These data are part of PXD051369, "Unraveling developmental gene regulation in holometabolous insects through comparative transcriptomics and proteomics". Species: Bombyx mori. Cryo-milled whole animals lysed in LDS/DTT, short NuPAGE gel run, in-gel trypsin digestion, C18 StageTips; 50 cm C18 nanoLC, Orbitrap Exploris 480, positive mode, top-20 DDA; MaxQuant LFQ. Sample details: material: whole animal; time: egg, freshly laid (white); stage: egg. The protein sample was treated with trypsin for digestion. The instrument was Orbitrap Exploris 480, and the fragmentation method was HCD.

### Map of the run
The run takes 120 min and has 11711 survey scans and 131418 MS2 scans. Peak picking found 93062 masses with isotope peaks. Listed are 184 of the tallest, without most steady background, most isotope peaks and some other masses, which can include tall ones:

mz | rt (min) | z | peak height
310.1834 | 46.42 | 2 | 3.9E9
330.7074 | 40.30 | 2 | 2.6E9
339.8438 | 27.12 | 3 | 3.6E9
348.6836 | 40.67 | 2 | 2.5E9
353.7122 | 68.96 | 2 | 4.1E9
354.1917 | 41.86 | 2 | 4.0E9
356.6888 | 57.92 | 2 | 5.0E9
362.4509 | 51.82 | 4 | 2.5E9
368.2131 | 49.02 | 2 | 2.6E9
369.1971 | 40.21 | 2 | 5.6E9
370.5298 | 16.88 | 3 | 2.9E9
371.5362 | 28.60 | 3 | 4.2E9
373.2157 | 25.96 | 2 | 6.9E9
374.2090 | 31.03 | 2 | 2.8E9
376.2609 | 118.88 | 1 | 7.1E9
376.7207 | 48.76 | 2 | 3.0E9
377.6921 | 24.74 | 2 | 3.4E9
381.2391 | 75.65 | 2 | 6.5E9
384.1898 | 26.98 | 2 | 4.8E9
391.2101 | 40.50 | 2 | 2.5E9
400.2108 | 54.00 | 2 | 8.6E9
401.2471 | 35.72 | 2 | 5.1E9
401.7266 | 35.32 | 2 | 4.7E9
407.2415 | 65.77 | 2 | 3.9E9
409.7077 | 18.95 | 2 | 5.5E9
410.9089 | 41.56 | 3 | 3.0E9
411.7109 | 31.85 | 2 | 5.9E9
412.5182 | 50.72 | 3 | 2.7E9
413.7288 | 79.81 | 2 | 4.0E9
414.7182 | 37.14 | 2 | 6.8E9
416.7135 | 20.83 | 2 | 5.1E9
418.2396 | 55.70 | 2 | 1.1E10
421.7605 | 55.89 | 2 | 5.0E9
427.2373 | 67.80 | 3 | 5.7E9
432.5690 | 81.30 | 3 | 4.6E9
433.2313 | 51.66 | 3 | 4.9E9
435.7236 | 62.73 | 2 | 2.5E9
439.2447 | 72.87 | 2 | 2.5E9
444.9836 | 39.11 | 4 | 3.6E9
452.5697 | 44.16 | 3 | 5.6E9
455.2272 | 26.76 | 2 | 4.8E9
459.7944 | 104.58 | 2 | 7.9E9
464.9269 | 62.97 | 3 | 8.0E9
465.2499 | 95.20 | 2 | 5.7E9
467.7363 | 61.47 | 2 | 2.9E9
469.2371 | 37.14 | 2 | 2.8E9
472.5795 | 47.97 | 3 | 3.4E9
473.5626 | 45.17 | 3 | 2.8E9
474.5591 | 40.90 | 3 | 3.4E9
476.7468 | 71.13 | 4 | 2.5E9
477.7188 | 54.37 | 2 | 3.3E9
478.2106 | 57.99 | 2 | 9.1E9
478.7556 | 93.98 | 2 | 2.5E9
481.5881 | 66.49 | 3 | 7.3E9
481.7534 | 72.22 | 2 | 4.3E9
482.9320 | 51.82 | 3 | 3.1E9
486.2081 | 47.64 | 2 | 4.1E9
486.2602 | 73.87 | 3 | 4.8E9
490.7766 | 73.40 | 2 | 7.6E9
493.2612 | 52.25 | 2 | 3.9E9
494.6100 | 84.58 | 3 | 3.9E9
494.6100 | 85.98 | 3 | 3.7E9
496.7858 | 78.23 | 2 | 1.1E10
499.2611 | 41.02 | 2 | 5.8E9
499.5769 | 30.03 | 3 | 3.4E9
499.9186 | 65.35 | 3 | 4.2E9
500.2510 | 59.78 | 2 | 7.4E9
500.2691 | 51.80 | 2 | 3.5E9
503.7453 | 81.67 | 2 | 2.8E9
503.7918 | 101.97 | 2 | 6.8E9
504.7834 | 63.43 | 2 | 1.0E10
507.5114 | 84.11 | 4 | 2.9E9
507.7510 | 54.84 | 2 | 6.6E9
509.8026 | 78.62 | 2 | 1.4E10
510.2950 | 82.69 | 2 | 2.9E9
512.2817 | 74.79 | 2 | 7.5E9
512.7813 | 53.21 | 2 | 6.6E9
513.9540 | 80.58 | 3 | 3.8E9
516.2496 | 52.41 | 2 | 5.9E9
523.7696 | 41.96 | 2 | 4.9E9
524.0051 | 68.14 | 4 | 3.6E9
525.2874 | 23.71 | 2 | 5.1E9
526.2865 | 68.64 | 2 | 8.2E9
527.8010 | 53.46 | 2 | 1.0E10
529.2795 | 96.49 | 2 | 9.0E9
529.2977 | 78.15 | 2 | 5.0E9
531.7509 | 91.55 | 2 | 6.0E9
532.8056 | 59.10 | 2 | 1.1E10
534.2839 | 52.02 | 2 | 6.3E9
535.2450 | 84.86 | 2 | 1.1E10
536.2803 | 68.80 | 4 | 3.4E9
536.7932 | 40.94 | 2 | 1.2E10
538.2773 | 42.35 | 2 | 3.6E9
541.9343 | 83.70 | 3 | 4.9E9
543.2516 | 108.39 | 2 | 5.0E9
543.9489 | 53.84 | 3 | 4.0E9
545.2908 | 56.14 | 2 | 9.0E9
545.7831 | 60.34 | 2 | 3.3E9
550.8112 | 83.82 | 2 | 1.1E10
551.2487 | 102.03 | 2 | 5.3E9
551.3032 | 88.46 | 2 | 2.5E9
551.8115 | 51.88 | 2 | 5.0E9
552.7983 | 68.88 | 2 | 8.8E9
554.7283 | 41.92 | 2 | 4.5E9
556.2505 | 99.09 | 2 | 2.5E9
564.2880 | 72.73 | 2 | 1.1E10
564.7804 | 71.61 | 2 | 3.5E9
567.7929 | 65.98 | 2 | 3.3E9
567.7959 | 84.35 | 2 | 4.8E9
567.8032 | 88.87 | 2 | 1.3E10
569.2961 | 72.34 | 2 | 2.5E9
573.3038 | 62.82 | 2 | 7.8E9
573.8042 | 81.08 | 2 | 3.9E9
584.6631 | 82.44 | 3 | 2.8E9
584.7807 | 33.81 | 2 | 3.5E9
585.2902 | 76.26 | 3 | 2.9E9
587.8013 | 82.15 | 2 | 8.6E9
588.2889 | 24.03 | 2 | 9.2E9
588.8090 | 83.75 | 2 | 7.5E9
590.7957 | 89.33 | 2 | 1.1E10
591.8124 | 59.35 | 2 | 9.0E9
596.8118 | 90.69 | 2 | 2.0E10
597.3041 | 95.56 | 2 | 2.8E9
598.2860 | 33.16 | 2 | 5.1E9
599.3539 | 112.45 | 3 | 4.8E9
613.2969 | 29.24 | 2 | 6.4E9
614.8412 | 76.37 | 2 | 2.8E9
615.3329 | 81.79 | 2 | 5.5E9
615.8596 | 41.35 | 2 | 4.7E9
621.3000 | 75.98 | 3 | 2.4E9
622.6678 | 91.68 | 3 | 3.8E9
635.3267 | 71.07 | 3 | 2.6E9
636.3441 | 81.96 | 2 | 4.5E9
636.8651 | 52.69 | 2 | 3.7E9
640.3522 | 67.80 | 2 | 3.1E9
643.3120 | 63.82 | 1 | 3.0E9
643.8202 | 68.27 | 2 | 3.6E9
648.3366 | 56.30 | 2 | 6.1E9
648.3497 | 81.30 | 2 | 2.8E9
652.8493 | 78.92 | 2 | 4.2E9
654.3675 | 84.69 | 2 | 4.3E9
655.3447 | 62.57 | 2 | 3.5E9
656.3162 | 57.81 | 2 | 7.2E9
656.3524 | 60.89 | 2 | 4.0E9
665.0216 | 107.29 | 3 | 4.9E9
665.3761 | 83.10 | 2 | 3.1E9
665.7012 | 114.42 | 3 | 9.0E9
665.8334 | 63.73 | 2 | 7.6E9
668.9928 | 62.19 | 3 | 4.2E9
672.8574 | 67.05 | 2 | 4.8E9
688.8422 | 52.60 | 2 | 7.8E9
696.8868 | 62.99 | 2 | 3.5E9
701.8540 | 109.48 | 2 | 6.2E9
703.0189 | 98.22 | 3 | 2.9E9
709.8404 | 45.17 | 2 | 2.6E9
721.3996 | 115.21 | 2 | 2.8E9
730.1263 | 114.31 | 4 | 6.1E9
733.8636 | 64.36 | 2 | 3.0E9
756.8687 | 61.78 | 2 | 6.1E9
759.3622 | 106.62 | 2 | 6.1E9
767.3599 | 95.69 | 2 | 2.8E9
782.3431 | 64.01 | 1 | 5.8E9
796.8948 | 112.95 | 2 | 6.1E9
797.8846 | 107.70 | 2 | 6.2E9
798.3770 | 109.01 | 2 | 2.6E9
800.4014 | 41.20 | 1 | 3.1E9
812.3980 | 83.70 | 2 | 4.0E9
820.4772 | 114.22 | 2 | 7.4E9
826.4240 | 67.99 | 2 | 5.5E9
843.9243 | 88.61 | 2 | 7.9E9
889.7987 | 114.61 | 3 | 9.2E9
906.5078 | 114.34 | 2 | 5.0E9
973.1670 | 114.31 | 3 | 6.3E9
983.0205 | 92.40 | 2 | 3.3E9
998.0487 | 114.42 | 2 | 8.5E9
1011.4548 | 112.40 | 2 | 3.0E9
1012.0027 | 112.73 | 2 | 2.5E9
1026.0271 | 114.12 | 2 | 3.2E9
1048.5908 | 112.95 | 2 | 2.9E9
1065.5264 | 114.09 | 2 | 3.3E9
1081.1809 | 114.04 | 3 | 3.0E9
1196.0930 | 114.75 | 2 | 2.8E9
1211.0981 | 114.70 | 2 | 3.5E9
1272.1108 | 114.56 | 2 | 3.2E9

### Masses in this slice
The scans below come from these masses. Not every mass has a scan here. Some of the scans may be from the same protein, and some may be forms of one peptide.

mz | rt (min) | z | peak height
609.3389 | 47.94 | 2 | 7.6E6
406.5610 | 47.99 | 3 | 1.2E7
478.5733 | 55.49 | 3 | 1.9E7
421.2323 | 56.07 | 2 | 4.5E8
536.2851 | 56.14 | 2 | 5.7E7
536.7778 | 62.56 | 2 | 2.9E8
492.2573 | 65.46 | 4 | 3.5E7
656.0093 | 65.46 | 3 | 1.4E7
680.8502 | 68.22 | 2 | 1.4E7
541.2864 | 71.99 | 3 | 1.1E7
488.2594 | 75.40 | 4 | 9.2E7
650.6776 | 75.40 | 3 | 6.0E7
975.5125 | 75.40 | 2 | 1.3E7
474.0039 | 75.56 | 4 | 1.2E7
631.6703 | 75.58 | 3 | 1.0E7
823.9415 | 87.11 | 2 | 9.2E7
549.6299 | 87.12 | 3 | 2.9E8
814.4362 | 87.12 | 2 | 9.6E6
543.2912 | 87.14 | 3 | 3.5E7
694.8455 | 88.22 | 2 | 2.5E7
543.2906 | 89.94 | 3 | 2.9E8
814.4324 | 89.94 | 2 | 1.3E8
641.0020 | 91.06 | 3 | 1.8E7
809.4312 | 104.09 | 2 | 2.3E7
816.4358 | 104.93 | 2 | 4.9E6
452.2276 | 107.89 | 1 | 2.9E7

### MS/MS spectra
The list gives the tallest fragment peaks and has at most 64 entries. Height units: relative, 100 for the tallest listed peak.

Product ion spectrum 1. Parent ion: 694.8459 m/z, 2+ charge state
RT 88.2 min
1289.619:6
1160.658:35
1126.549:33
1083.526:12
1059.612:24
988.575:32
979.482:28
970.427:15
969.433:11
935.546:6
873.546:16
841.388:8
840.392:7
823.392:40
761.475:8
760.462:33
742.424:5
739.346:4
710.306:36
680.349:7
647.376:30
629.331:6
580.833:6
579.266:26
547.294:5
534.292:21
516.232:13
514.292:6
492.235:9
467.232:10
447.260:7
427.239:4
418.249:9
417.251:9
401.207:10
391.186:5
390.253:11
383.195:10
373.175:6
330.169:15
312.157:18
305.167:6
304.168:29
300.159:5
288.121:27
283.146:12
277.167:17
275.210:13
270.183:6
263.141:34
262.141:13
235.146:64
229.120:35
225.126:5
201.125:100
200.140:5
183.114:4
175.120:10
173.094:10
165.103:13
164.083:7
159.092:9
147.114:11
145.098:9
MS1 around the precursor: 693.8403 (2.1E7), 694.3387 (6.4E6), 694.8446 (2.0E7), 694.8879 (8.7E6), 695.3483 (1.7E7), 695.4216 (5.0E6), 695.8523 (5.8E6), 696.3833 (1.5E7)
Assignment: VYFK(fo)IMSTEDK (0.90)
Peak assignments: 235.146 a2, 823.392 y7, 710.306 y6, 263.141 b2, 1126.549 y9, 979.482 y8, 579.266 y5, 262.141 y2, 147.114 y1, 467.232 int(YFK(fo)), 417.251 int(FK(fo)I), 492.235 y4, 1289.619 y10, 373.175 y3-H2O, 391.186 y3

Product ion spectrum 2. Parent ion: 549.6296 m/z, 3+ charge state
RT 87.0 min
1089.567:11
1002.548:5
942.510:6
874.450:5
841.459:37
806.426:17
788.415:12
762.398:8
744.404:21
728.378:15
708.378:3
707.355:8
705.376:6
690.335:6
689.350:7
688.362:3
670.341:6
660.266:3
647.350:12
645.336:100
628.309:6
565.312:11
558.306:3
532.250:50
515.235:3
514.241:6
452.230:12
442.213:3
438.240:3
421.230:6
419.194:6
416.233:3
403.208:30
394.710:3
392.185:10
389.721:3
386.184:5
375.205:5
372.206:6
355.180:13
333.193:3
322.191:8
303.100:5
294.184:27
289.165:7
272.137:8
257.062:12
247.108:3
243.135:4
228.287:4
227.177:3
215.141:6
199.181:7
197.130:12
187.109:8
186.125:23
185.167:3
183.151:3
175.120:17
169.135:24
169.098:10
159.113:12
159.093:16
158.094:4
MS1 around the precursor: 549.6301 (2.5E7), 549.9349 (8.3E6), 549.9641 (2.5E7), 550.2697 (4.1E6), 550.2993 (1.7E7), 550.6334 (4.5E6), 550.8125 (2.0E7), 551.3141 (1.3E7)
Assignment: VSWK(cam)FTPVLENNR (0.75)
Peak assignments: 645.336 y5, 532.250 y4, 841.459 y7, 403.208 y3, 169.135 int(PV-CO), 744.404 y6, 806.426 b6, 175.120 y1, 159.093 imm. W, 728.378 b12-NH3 2+, 355.180 b3-H2O, 197.130 int(PV), 788.415 b6-H2O, 159.113 a2, 1089.567 y9, 169.098 b2-H2O, 187.109 b2, 272.137 y2-NH3, 289.165 y2, 705.376 b5, 514.241 y4-H2O, 942.510 y8, 628.309 y5-NH3, 372.206 int(WK(cam)), 215.141 int(LE-CO), 421.230 y7 2+, 386.184 y3-NH3, 1002.548 b8, 243.135 int(LE), 158.094 y1-NH3, 558.306 b4, 394.710 b6-H2O 2+, 333.193 int(K(cam)F)

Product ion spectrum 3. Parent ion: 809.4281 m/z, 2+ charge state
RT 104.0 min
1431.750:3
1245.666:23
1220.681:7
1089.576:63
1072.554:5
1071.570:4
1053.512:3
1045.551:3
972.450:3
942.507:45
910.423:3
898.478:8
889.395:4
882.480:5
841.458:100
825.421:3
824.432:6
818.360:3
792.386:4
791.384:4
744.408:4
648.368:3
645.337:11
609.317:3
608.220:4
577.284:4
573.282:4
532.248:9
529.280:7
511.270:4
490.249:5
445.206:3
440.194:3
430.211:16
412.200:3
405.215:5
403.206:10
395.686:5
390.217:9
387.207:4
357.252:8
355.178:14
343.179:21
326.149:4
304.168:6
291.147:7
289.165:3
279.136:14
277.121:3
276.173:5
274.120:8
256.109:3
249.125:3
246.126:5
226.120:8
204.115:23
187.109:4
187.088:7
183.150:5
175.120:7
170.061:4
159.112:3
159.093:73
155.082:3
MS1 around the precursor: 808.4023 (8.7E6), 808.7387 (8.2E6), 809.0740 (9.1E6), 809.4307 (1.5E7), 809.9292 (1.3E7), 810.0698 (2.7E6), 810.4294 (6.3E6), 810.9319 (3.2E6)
Assignment: VSWK(fo)FTPVLENNR (0.90)
Peak assignments: 841.458 y7, 159.093 imm. W, 1089.576 y9, 942.507 y8, 1245.666 y10, 343.179 int(WK(fo)), 430.211 int(SWK(fo)), 355.178 b3-H2O, 645.337 y5, 403.206 y3, 532.248 y4, 274.120 int(SW), 175.120 y1, 529.280 b4, 304.168 int(K(fo)F), 824.432 y7-NH3, 490.249 int(WK(fo)F), 405.215 int(K(fo)FT), 276.173 int(K(fo)F-CO), 1072.554 y9-NH3, 246.126 int(SW-CO), 1071.570 y9-H2O, 744.408 y6, 187.109 b2, 511.270 b4-H2O, 387.207 int(K(fo)FT-H2O), 577.284 int(SWK(fo)F), 249.125 int(FT), 412.200 int(SWK(fo)-H2O), 256.109 int(SW-H2O), 1431.750 y11, 159.112 a2, 289.165 y2

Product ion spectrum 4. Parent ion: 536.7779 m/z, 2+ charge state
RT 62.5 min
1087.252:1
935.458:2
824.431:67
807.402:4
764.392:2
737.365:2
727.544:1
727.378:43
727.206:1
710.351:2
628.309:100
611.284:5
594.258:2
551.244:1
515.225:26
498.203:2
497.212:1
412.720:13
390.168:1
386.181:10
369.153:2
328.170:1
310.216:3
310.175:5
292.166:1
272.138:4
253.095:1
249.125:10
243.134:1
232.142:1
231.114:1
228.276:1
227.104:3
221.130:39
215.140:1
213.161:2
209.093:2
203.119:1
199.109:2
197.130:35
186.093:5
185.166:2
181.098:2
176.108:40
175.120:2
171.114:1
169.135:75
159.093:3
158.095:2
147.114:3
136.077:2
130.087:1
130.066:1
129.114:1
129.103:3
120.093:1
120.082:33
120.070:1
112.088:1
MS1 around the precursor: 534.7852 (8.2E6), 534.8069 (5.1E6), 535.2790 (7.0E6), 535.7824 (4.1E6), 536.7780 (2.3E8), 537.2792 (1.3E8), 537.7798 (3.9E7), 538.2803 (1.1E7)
Assignment: FTPVLENN(-nh3)R (0.45); else FTPVLEN(-nh3)NR (0.30)
Peak assignments, taking the likeliest candidate: 628.309 y5, 169.135 int(PV-CO), 824.431 y7, 727.378 y6, 221.130 a2, 197.130 int(PV), 120.082 imm. F, 515.225 y4, 412.720 y7 2+, 249.125 b2, 386.181 y3, 611.284 y5-NH3, 807.402 y7-NH3, 272.138 y2, 310.216 int(PVL), 369.153 y3-NH3, 710.351 y6-NH3, 175.120 y1, 199.109 int(TP), 213.161 int(VL), 158.095 y1-NH3, 181.098 int(TP-H2O), 185.166 int(VL-CO), 171.114 int(TP-CO), 112.088 imm. R-NH3, 243.134 int(LE), 215.140 int(LE-CO), 497.212 y4-H2O, 231.114 b2-H2O, 129.114 imm. R, 328.170 b3-H2O

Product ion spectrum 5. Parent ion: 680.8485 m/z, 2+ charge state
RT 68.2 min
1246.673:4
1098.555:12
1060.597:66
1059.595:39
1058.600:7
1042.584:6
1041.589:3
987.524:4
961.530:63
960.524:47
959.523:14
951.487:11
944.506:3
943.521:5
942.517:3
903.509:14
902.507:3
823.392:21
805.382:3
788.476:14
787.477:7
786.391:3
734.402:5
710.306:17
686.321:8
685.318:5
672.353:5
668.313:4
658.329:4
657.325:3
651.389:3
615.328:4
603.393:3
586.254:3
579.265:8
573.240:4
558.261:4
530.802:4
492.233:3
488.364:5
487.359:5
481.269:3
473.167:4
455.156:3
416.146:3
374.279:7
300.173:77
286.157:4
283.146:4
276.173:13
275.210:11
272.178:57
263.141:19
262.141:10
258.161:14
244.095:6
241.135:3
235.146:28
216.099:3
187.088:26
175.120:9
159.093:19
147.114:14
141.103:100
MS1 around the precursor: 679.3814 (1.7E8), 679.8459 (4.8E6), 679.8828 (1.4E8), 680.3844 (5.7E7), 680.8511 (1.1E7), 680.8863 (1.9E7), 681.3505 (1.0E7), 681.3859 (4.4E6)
Against scan 1, the neutral mass is about 27.99 Da lighter. The peaks in common include that scan's b2, y1, y2, y4, y5, y6 and y7. Moved by the same mass: that scan's y8 to 951.487, y9 to 1098.555.
Assignment: VYFKIMSTEDK (0.99)
Peak assignments: 235.146 a2, 823.392 y7, 263.141 b2, 710.306 y6, 147.114 y1, 1098.555 y9, 951.487 y8, 262.141 y2, 579.265 y5, 805.382 y7-H2O, 492.233 y4, 651.389 b5

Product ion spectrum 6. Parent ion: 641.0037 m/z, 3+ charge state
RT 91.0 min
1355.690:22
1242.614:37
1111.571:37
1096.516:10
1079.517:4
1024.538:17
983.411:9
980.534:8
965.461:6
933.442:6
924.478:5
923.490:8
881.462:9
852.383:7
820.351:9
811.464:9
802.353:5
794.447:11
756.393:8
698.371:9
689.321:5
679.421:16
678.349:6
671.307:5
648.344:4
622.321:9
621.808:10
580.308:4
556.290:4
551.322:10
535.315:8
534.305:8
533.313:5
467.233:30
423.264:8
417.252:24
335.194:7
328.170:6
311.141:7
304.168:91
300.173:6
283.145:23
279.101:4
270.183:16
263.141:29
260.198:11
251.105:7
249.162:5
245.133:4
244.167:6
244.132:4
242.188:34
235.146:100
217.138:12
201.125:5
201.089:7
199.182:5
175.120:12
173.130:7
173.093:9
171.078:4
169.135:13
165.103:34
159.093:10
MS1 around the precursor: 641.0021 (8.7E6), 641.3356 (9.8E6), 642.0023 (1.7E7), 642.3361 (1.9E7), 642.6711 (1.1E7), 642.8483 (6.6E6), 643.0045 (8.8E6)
Against scan 1, this peptide measures about 532.31 Da heavier. Shared peaks include scan 1's b2. Shifted by that mass: that scan's y1 to 679.421 (y5 here), y2 to 794.447 (y6 here), y3 to 923.490 (y7 here), y4 to 1024.538 (y8 here), y5 to 1111.571 (y9 here).
Assignment: VYFK(fo)IMSTEDKQYLK (0.90)
Peak assignments: 235.146 a2, 1111.571 y9, 1242.614 y10, 242.188 y2-H2O, 467.233 int(YFK(fo)), 263.141 b2, 417.252 int(FK(fo)I), 1355.690 y11, 1024.538 y8, 679.421 y5, 794.447 y6, 260.198 y2, 621.808 y10 2+, 551.322 y4, 923.490 y7, 756.393 y12 2+, 423.264 y3, 678.349 y11 2+, 533.313 y4-H2O, 245.133 b2-H2O, 556.290 y9 2+

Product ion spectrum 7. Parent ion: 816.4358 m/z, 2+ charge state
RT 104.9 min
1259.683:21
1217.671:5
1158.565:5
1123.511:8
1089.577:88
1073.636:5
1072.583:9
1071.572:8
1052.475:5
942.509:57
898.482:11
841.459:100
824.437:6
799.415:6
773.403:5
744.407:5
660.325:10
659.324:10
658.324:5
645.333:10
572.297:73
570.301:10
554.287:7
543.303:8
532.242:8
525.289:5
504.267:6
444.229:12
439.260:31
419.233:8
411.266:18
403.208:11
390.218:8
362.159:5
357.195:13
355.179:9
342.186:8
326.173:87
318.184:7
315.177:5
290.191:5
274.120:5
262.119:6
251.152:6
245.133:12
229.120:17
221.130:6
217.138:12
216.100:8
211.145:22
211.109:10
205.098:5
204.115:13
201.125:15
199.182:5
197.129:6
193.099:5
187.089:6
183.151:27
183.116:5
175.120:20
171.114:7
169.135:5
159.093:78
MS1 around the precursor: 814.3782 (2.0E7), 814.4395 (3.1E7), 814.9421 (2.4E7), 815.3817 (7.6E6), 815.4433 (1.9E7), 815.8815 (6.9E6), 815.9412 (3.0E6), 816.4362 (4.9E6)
Assignment: VSWK(ac)FTPVLENNR (0.45); else (ac)-VSWKFTPVLENNR (0.45)
Peak assignments, taking the likeliest candidate: 841.459 y7, 1089.577 y9, 159.093 imm. W, 942.509 y8, 439.260 int(PVLE), 1259.683 y10, 175.120 y1, 411.266 int(TPVL), 357.195 int(WK(ac)), 444.229 int(SWK(ac)), 403.208 y3, 645.333 y5, 1072.583 y9-H2O M+1, 355.179 b3-H2O, 1071.572 y9-H2O, 419.233 int(K(ac)FT), 543.303 b4, 318.184 int(K(ac)F), 824.437 y7-NH3, 197.129 int(PV), 504.267 int(WK(ac)F), 744.407 y6, 290.191 int(K(ac)F-CO), 525.289 b4-H2O, 274.120 int(SW), 169.135 int(PV-CO), 773.403 b6-H2O

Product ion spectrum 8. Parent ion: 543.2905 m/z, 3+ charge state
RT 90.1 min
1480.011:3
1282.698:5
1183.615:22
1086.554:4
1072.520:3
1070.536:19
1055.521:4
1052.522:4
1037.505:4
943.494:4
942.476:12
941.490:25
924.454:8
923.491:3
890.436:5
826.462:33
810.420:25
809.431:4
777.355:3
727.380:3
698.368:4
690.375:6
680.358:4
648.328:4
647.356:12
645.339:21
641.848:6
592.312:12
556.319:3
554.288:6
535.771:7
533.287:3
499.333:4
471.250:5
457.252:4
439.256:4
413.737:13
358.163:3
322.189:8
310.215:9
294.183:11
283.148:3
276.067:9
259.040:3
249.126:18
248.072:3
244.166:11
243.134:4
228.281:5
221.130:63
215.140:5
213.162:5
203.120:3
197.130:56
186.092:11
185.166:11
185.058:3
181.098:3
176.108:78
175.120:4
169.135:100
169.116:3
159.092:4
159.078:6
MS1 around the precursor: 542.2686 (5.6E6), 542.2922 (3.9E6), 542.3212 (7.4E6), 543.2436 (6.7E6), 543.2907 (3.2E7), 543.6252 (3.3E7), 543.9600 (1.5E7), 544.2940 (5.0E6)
Assignment: FTPVLEN(deam)NRVYFK (0.99)
Peak assignments: 221.130 a2, 826.462 y6, 941.490 y7, 1183.615 y9, 1070.536 y8, 249.126 b2, 413.737 y6 2+, 592.312 y9 2+, 294.183 y2, 310.215 int(PVL), 924.454 y7-NH3, 535.771 y8 2+, 641.848 y10 2+, 554.288 int(PVLEN(deam)), 690.375 y11 2+, 1282.698 y10, 471.250 y7 2+, 809.431 y6-NH3, 457.252 y3, 439.256 int(PVLE), 1055.521 b9-NH3, 1052.522 y8-H2O, 533.287 int(NRVY), 556.319 y4, 358.163 int(LEN(deam))

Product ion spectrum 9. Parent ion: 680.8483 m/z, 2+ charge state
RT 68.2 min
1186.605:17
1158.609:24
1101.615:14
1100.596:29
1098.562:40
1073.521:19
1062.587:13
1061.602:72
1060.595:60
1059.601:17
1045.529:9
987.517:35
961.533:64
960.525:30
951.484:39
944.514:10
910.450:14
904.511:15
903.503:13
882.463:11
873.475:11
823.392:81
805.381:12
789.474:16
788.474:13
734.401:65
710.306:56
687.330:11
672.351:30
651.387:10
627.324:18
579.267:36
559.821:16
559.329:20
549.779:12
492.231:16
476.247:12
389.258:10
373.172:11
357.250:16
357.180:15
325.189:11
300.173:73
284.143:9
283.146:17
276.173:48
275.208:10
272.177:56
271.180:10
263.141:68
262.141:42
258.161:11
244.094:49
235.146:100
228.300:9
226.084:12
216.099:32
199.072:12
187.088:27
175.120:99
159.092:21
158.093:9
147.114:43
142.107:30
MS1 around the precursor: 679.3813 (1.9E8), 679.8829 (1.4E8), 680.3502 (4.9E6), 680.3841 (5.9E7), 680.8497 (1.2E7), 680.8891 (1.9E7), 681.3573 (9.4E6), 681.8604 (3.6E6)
Same precursor as scan 5 and at about the same time. The peaks in common include scan 5's y1, y2, y4, y5, y6, y7, y8 and y9.
Assignment: VYFKIMSTEDK (0.99)
Peak assignments: 235.146 a2, 823.392 y7, 263.141 b2, 710.306 y6, 147.114 y1, 262.141 y2, 1098.562 y9, 951.484 y8, 579.267 y5, 492.231 y4, 476.247 y8 2+, 549.779 y9 2+, 805.381 y7-H2O, 373.172 y3-H2O, 651.387 b5, 389.258 int(FKI)

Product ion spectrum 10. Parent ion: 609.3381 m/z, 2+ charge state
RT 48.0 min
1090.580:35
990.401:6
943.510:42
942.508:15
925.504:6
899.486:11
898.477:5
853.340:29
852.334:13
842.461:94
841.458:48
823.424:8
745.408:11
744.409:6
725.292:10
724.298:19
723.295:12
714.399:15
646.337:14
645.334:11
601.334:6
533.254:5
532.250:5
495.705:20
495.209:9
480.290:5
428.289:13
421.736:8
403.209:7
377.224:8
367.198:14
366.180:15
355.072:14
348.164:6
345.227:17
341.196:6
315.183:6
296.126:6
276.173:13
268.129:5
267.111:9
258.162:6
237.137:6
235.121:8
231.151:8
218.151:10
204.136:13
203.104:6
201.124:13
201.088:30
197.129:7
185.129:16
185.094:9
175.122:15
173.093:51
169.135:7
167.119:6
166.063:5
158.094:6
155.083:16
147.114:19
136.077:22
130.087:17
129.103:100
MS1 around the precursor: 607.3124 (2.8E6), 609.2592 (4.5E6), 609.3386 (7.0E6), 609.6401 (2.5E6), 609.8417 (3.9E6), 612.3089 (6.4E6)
Compared with scan 3, this peptide measures about 400.18 Da lighter. Shared peaks include that scan's y1, y3, y4, y5, y6, y7 and y8.
Assignment: KFTPVLENNR (0.90)
Peak assignments: 841.458 y7, 175.122 y1, 942.508 y8, 276.173 b2, 645.334 y5, 377.224 b3, 403.209 y3, 258.162 b2-H2O, 744.409 y6, 158.094 y1-NH3, 532.250 y4

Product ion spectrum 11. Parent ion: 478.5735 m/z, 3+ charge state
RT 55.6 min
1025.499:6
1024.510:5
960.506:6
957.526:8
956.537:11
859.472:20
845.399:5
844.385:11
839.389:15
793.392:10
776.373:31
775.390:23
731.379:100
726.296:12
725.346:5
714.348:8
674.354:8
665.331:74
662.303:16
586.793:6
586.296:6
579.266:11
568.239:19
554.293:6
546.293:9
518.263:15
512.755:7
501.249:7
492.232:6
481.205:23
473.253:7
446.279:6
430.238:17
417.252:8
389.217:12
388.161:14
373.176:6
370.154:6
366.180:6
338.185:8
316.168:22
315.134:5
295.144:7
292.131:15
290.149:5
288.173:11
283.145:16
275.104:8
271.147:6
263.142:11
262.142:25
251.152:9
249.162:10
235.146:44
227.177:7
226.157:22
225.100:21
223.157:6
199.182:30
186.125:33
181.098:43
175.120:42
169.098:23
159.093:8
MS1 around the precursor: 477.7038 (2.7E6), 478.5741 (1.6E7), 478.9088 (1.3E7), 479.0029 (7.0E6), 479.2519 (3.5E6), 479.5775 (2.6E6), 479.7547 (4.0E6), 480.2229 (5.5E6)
Compared with scan 5, the neutral mass is about 73.02 Da heavier. The peaks in common include that scan's b2, y2, y4 and y5. Moved by the same mass: scan 5's y8 to 1024.510.
Assignment: VYFK(cam)IM(ox)STEDK (0.75)
Peak assignments: 235.146 a2, 262.142 y2, 775.390 y7-CH4SO, 662.303 y6-CH4SO, 839.389 y7, 726.296 y6, 579.266 y5, 263.142 b2, 512.755 y8 2+, 960.506 y8-CH4SO, 492.232 y4, 586.793 b9 2+, 554.293 y9-CH4SO 2+, 586.296 y9 2+, 373.176 y3-H2O, 1024.510 y8

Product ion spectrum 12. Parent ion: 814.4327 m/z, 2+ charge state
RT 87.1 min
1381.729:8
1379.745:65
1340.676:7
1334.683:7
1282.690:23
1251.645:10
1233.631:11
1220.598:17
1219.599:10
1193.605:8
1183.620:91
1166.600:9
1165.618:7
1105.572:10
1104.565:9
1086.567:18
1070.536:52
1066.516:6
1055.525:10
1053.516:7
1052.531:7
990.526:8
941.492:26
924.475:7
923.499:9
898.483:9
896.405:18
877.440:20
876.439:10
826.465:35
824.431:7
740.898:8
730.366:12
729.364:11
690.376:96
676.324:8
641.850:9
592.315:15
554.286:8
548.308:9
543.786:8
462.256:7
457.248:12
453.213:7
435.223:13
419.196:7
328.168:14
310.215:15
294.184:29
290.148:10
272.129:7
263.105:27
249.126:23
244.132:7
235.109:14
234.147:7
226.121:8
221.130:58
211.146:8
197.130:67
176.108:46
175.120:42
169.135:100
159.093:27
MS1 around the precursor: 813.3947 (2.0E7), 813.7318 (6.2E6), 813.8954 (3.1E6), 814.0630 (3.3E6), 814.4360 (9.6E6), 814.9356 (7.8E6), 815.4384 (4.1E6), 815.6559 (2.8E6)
Same neutral mass as scan 8, in a different charge state, but 3 min earlier. Recurring here: scan 8's y6, y7, y8, y9, y9 2+, y10, y10 2+ and y11 2+.
Assignment: FTPVLEN(deam)NRVYFK (0.98)
Peak assignments: 169.135 int(PV-CO), 690.376 y11 2+, 1183.620 y9, 197.130 int(PV), 1379.745 y11, 221.130 a2, 1070.536 y8, 826.465 y6, 294.184 y2, 941.492 y7, 1282.690 y10, 249.126 b2, 310.215 int(PVL), 592.315 y9 2+, 328.168 b3-H2O, 457.248 y3, 1055.525 b9-NH3, 641.850 y10 2+, 1166.600 y9-NH3, 740.898 y12 2+, 554.286 int(PVLEN(deam)), 1334.683 b11, 1053.516 y8-NH3, 1165.618 y9-H2O, 1052.531 y8-H2O

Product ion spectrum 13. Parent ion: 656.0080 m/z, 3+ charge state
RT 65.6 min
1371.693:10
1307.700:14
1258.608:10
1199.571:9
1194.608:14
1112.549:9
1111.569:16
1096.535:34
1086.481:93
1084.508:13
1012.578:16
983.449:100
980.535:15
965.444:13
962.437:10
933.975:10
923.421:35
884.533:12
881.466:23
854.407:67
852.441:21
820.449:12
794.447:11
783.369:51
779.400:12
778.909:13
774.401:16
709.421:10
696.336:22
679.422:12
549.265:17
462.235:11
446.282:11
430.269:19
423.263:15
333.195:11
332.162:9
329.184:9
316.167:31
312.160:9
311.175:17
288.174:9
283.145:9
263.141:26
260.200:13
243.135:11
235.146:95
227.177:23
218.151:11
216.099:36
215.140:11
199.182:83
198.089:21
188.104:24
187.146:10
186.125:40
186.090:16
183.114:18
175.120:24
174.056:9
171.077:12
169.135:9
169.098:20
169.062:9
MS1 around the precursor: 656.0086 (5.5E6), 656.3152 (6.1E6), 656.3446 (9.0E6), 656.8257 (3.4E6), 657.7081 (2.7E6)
Against scan 6, the neutral mass is about 45.01 Da heavier. Recurring here: scan 6's b2, y2, y3, y5, y6 and y9. Moved by the same mass, divided by the ion's charge: scan 6's y12 2+ to 778.909.
Assignment: VYFK(cam)IM(ox)STEDKQYLK (0.75)
Peak assignments: 235.146 a2, 263.141 b2, 852.441 y13 2+, 1111.569 y9, 423.263 y3, 1194.608 y10-CH4SO, 1307.700 y11-CH4SO, 778.909 y12 2+, 260.200 y2, 679.422 y5, 820.449 y13-CH4SO 2+, 794.447 y6, 1371.693 y11, 933.975 y14 2+, 1258.608 y10

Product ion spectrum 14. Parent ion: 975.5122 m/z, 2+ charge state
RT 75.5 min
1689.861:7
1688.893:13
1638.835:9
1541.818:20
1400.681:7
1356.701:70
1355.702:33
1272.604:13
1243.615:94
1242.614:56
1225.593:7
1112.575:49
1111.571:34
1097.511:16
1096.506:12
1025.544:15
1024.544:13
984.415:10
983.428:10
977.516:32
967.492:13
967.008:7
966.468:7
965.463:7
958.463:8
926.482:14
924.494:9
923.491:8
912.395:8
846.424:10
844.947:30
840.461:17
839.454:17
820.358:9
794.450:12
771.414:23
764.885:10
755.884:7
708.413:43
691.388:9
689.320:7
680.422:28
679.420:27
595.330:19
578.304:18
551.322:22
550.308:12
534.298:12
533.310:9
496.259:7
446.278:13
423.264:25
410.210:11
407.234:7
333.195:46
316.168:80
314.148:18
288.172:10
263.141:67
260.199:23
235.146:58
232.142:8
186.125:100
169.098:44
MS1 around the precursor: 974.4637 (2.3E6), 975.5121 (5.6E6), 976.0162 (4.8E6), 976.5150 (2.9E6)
Compared with scan 6, the neutral mass is about 29.02 Da heavier. Shared peaks include scan 6's y4, y5, y6, y7, y8, y9, y10 and y11.
Assignment: VYFK(cam)IMSTEDKQYLK (0.90)
Peak assignments: 263.141 b2, 235.146 a2, 1242.614 y10, 708.413 b5, 1111.571 y9, 1355.702 y11, 680.422 a5, 679.420 y5, 423.264 y3, 260.199 y2, 551.322 y4, 595.330 b4, 578.304 b4-NH3, 840.461 b6 M+1, 839.454 b6, 1025.544 y8 M+1, 926.482 b7, 1024.544 y8, 446.278 int(FK(cam)I), 794.450 y6, 534.298 y4-NH3, 410.210 b3, 691.388 b5-NH3, 533.310 y4-H2O, 924.494 y7 M+1, 923.491 y7, 967.008 precursor-NH3 2+, 496.259 int(YFK(cam)), 1225.593 y10-NH3

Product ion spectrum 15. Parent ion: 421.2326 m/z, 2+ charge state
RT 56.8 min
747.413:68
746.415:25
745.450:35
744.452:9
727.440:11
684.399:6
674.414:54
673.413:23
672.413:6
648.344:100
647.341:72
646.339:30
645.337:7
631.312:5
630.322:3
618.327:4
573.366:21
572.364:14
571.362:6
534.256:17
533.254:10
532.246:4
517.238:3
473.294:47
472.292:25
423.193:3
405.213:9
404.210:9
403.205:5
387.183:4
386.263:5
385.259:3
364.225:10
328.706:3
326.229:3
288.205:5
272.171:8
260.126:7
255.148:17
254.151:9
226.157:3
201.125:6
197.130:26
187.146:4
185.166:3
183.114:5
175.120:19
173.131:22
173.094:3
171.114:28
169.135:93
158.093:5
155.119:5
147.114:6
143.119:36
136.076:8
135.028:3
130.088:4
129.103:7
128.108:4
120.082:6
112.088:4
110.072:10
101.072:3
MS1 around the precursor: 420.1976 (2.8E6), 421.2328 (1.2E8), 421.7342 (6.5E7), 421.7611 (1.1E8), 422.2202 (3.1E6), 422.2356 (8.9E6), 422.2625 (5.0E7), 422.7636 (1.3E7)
Assignment: PVLENNR (0.40)
Peak assignments: 169.135 a2, 197.130 b2, 175.120 y1, 645.337 y5, 403.205 y3, 158.093 y1-NH3, 112.088 imm. R-NH3, 532.246 y4

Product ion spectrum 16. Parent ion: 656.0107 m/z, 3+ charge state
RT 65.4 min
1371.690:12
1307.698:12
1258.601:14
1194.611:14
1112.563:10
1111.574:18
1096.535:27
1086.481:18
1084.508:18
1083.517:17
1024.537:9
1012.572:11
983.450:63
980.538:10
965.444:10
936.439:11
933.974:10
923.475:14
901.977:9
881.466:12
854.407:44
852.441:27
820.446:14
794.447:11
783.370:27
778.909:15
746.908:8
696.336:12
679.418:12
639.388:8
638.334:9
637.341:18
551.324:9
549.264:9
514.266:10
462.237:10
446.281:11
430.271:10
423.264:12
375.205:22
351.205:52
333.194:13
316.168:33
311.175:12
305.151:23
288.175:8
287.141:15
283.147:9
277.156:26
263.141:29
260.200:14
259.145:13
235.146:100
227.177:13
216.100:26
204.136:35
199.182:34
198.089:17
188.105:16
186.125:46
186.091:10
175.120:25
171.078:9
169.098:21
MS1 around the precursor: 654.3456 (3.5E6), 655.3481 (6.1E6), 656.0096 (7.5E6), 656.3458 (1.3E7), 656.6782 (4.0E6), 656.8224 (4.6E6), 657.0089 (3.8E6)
Against scan 14, this peptide measures about 16.00 Da heavier. The peaks in common include scan 14's b2, y2, y3, y4, y5, y6, y8 and y9. Shifted by that mass: scan 14's y10 to 1258.601, y11 to 1371.690.
Assignment: VYFK(cam)IM(ox)STEDKQYLK (0.90)
Peak assignments: 235.146 a2, 263.141 b2, 852.441 y13 2+, 1111.574 y9, 778.909 y12 2+, 820.446 y13-CH4SO 2+, 1194.611 y10-CH4SO, 1258.601 y10, 260.200 y2, 1307.698 y11-CH4SO, 423.264 y3, 1371.690 y11, 679.418 y5, 794.447 y6, 446.281 int(FK(cam)I), 933.974 y14 2+, 551.324 y4, 1024.537 y8, 901.977 y14-CH4SO 2+, 746.908 y12-CH4SO 2+

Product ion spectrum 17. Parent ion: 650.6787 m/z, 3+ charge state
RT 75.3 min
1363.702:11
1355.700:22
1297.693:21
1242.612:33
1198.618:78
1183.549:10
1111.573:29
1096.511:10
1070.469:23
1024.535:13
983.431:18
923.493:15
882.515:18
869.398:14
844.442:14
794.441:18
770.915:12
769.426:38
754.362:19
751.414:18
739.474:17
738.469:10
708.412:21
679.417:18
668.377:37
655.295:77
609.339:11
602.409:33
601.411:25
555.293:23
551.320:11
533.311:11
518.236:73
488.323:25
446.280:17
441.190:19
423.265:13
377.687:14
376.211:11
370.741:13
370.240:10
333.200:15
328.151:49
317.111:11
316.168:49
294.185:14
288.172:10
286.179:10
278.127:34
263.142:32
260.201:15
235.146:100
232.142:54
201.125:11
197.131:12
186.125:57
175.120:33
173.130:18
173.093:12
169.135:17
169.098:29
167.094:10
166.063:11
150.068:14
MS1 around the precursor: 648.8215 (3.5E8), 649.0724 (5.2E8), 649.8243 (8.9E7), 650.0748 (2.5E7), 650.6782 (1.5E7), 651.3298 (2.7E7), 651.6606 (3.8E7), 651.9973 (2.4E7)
Same neutral mass as scan 14, in a different charge state and at about the same time. Shared peaks include scan 14's y4, y5, y6, y7, y8, y9, y10 and y11.
Assignment: VYFK(cam)IMSTEDKQYLK (0.90)
Peak assignments: 235.146 a2, 1242.612 y10, 263.142 b2, 1111.573 y9, 1355.700 y11, 708.412 b5, 794.441 y6, 679.417 y5, 446.280 int(FK(cam)I), 923.493 y7, 260.201 y2, 844.442 y13 2+, 1024.535 y8, 423.265 y3, 770.915 y12 2+, 551.320 y4, 533.311 y4-H2O

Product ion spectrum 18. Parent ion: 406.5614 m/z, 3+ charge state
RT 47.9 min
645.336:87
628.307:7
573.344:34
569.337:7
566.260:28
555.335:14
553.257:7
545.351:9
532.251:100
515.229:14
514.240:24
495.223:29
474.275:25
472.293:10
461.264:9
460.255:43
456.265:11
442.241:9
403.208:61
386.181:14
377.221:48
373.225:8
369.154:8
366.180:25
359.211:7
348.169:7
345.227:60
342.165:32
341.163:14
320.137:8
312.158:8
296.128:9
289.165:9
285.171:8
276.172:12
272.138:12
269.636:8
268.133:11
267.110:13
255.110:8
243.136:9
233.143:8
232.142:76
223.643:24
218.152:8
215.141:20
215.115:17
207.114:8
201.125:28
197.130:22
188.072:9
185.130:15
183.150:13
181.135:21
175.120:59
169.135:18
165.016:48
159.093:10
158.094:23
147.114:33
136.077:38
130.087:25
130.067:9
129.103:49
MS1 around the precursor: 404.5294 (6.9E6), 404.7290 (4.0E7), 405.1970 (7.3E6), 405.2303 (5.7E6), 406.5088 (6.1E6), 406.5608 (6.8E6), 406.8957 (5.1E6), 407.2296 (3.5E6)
Same neutral mass as scan 10, in a different charge state and at about the same time. Shared peaks include that scan's b2, b3, y1, y3, y4 and y5.
Assignment: KFTPVLENNR (0.99)
Peak assignments: 532.251 y4, 645.336 y5, 403.208 y3, 175.120 y1, 377.221 b3, 573.344 b5, 474.275 b4, 514.240 y4-H2O, 158.094 y1-NH3, 515.229 y4-NH3, 386.181 y3-NH3, 555.335 b5-H2O, 276.172 b2, 272.138 y2-NH3, 456.265 b4-H2O, 545.351 a5, 289.165 y2, 628.307 y5-NH3, 359.211 b3-H2O

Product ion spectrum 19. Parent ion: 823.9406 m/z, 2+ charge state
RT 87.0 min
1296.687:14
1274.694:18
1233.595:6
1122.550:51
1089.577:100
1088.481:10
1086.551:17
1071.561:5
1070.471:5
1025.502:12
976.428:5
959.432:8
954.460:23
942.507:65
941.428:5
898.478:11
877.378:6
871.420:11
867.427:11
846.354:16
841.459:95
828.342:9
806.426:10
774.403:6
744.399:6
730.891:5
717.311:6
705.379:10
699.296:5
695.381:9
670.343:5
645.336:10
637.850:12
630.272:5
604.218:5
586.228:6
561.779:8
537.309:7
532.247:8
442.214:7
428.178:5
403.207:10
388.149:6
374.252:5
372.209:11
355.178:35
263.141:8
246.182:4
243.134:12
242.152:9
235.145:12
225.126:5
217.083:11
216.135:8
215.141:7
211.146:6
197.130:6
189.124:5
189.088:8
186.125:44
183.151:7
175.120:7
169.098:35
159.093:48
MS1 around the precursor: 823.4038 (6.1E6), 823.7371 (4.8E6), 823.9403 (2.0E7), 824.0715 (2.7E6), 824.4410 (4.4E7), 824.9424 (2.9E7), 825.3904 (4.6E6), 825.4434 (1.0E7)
Against scan 3, this peptide measures about 29.03 Da heavier. Shared peaks include that scan's y1, y3, y4, y5, y6, y7, y8 and y9. Moved by the same mass: that scan's y10 to 1274.694.
Assignment: VSWK(cam)FTPVLENNR (0.90)
Peak assignments: 1089.577 y9, 841.459 y7, 942.507 y8, 159.093 imm. W, 169.098 b2-H2O, 355.178 b3-H2O, 1274.694 y10, 637.850 y10 2+, 243.134 int(LE), 705.379 b5, 403.207 y3, 645.336 y5, 806.426 b6, 532.247 y4, 175.120 y1, 215.141 int(LE-CO), 197.130 int(PV), 774.403 y12 2+, 744.399 y6, 730.891 y11 2+, 225.126 int(LE-H2O), 1071.561 y9-H2O

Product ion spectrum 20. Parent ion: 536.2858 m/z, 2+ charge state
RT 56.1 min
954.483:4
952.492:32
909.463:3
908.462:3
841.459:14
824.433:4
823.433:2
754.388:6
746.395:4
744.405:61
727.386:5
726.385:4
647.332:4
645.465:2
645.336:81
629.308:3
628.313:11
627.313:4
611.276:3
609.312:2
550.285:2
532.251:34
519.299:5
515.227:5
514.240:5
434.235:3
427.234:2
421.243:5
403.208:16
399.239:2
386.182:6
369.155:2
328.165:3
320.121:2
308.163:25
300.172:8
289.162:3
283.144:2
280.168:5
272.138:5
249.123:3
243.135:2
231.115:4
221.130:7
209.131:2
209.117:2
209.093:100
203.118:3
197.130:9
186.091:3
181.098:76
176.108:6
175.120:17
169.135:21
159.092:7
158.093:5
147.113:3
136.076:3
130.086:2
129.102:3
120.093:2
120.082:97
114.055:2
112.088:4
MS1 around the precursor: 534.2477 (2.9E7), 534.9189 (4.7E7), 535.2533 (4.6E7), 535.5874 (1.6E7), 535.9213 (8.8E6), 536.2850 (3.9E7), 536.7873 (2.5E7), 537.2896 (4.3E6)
Relative to scan 10, the neutral mass is about 146.10 Da lighter. Shared peaks include that scan's y1, y3, y4, y5, y6 and y7. Shifted by that mass: scan 10's b3 to 231.115 (b2 here).
Assignment: FT(-h2o)PVLENNR (0.90)
Peak assignments: 120.082 imm. F, 645.336 y5, 181.098 int(T(-h2o)P), 744.405 y6, 532.251 y4, 169.135 int(PV-CO), 175.120 y1, 403.208 y3, 841.459 y7, 628.313 y5-NH3, 197.130 int(PV), 300.172 a3, 386.182 y3-NH3, 514.240 y4-H2O, 272.138 y2-NH3, 158.093 y1-NH3, 515.227 y4-NH3, 280.168 int(T(-h2o)PV), 824.433 y7-NH3, 231.115 b2, 112.088 imm. R-NH3, 328.165 b3, 203.118 a2, 289.162 y2, 427.234 b4, 243.135 int(LE), 399.239 a4

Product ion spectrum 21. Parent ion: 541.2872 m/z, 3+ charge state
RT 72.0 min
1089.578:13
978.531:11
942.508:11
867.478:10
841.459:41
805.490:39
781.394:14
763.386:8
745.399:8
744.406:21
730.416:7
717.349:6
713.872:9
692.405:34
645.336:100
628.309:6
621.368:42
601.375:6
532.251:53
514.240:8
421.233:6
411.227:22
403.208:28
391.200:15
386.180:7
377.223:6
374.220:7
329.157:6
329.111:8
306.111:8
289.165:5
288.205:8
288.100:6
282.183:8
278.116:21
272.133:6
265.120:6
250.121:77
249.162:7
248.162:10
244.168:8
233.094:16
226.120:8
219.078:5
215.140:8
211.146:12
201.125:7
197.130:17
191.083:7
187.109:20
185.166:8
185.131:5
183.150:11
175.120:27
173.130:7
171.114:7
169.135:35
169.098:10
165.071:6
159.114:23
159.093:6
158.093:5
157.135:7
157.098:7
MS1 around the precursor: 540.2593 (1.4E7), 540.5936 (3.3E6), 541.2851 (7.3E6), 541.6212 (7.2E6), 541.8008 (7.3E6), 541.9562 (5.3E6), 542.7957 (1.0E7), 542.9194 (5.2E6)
Relative to scan 19, this peptide measures about 25.03 Da lighter. Shared peaks include that scan's y1, y3, y4, y5, y6, y7, y8 and y9. Shifted by that mass: that scan's b6 to 781.394.
Assignment: VSW(diox)KFTPVLENNR (0.90)
Peak assignments: 645.336 y5, 532.251 y4, 841.459 y7, 169.135 int(PV-CO), 403.208 y3, 175.120 y1, 159.114 a2, 278.116 int(SW(diox)-CO), 744.406 y6, 187.109 b2, 197.130 int(PV), 391.200 b6 2+, 781.394 b6, 1089.578 y9, 942.508 y8, 169.098 b2-H2O, 306.111 int(SW(diox)), 514.240 y4-H2O, 763.386 b6-H2O, 386.180 y3-NH3, 159.093 imm. W, 421.233 y7 2+, 288.100 int(SW(diox)-H2O), 377.223 int(KFT), 628.309 y5-NH3, 289.165 y2, 158.093 y1-NH3

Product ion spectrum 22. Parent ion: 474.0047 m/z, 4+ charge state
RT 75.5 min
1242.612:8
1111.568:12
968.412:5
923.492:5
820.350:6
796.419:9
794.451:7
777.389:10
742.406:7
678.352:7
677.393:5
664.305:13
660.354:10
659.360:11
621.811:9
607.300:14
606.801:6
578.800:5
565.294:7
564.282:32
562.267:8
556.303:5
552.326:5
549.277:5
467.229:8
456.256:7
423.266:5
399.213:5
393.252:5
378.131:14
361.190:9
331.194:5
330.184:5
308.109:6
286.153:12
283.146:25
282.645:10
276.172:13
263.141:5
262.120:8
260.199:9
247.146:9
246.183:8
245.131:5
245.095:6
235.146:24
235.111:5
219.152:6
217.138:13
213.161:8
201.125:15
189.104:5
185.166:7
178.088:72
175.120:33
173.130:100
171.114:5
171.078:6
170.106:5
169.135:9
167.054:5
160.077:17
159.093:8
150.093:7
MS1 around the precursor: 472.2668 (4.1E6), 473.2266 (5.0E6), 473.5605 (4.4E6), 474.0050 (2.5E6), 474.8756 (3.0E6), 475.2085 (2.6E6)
Relative to scan 14, this peptide measures about 57.02 Da lighter. The peaks in common include that scan's b2, y2, y3, y6, y7, y9 and y10.
Assignment: VYFKIMSTEDKQYLK (0.90)
Peak assignments: 235.146 a2, 1111.568 y9, 260.199 y2, 621.811 y10 2+, 1242.612 y10, 794.451 y6, 678.352 y11 2+, 742.406 y12 2+, 423.266 y3, 923.492 y7, 245.131 b2-H2O, 263.141 b2

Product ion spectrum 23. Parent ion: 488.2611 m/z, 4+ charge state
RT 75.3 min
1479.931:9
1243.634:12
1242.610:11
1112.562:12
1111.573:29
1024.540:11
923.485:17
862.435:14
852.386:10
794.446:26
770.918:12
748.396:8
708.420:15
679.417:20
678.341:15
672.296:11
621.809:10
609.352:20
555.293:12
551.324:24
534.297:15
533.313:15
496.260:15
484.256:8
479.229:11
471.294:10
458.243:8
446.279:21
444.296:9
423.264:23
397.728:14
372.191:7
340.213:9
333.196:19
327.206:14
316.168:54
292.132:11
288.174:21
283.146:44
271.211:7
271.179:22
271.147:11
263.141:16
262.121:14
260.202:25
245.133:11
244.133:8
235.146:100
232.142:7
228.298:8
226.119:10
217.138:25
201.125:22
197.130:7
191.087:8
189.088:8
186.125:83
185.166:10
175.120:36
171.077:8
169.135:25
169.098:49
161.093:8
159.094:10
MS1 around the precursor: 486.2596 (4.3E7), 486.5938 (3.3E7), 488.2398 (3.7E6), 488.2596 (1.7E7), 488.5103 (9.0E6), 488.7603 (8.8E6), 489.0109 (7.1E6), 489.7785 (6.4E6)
The same neutral mass as scan 17, in a different charge state and at about the same time. Shared peaks include that scan's y4, y5, y6, y7, y8, y9, y10 and y12 2+.
Assignment: VYFK(cam)IMSTEDKQYLK (0.75)
Peak assignments: 235.146 a2, 1111.573 y9, 794.446 y6, 260.202 y2, 551.324 y4, 423.264 y3, 446.279 int(FK(cam)I), 679.417 y5, 923.485 y7, 263.141 b2, 708.420 b5, 533.313 y4-H2O, 534.297 y4-NH3, 496.260 int(YFK(cam)), 397.728 y6 2+, 770.918 y12 2+, 1024.540 y8, 1242.610 y10, 245.133 b2-H2O, 621.809 y10 2+, 340.213 y5 2+, 372.191 int(DKQ)

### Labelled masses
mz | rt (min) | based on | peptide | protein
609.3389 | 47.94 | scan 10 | KFTPVLENNR | Low molecular mass lipoprotein PBMHP-6 (P09334)
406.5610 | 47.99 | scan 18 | KFTPVLENNR | Low molecular mass lipoprotein PBMHP-6 (P09334)
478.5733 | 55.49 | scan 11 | VYFK(cam)IM(ox)STEDK (uncertain) | Low molecular mass lipoprotein PBMHP-6 (P09334), if the peptide is right
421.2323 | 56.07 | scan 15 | PVLENNR (only a guess) | Low molecular mass lipoprotein PBMHP-6 (P09334), if the peptide is right
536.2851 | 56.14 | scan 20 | FT(-h2o)PVLENNR | Low molecular mass lipoprotein PBMHP-6 (P09334)
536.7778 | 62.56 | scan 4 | FTPVLENN(-nh3)R (only a guess) | Low molecular mass lipoprotein PBMHP-6 (P09334), if the peptide is right
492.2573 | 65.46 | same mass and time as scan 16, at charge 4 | VYFK(cam)IM(ox)STEDKQYLK | Low molecular mass lipoprotein PBMHP-6 (P09334)
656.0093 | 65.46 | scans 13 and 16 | VYFK(cam)IM(ox)STEDKQYLK | Low molecular mass lipoprotein PBMHP-6 (P09334)
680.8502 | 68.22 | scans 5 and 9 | VYFKIMSTEDK | Low molecular mass lipoprotein PBMHP-6 (P09334)
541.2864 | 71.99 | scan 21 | VSW(diox)KFTPVLENNR | Low molecular mass lipoprotein PBMHP-6 (P09334)
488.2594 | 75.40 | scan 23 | VYFK(cam)IMSTEDKQYLK (uncertain) | Low molecular mass lipoprotein PBMHP-6 (P09334), if the peptide is right
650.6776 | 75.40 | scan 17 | VYFK(cam)IMSTEDKQYLK | Low molecular mass lipoprotein PBMHP-6 (P09334)
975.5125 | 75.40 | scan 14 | VYFK(cam)IMSTEDKQYLK | Low molecular mass lipoprotein PBMHP-6 (P09334)
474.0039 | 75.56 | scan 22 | VYFKIMSTEDKQYLK | Low molecular mass lipoprotein PBMHP-6 (P09334)
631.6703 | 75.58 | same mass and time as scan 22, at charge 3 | VYFKIMSTEDKQYLK | Low molecular mass lipoprotein PBMHP-6 (P09334)
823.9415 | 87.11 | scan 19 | VSWK(cam)FTPVLENNR | Low molecular mass lipoprotein PBMHP-6 (P09334)
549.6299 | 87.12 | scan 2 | VSWK(cam)FTPVLENNR (uncertain) | Low molecular mass lipoprotein PBMHP-6 (P09334), if the peptide is right
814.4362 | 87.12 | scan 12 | FTPVLEN(deam)NRVYFK | Low molecular mass lipoprotein PBMHP-6 (P09334)
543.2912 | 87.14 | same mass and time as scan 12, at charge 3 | FTPVLEN(deam)NRVYFK | Low molecular mass lipoprotein PBMHP-6 (P09334)
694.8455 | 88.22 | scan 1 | VYFK(fo)IMSTEDK | Low molecular mass lipoprotein PBMHP-6 (P09334)
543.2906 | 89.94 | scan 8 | FTPVLEN(deam)NRVYFK | Low molecular mass lipoprotein PBMHP-6 (P09334)
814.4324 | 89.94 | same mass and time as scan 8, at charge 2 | FTPVLEN(deam)NRVYFK | Low molecular mass lipoprotein PBMHP-6 (P09334)
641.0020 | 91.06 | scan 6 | VYFK(fo)IMSTEDKQYLK | Low molecular mass lipoprotein PBMHP-6 (P09334)
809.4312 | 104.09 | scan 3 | VSWK(fo)FTPVLENNR | Low molecular mass lipoprotein PBMHP-6 (P09334)
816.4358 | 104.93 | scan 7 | VSWK(ac)FTPVLENNR (site uncertain) | Low molecular mass lipoprotein PBMHP-6 (P09334)
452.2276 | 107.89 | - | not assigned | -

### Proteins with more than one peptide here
- Scans 1, 3, 5, 6, 7, 8, 9, 10, 12, 14, 16, 17, 18, 19, 20, 21 and 22: 6 peptides of Low molecular mass lipoprotein PBMHP-6 (P09334). These scans cover residues 144-171 of its 256 residues. Scans 2, 4, 11, 13, 15 and 23 may belong here too.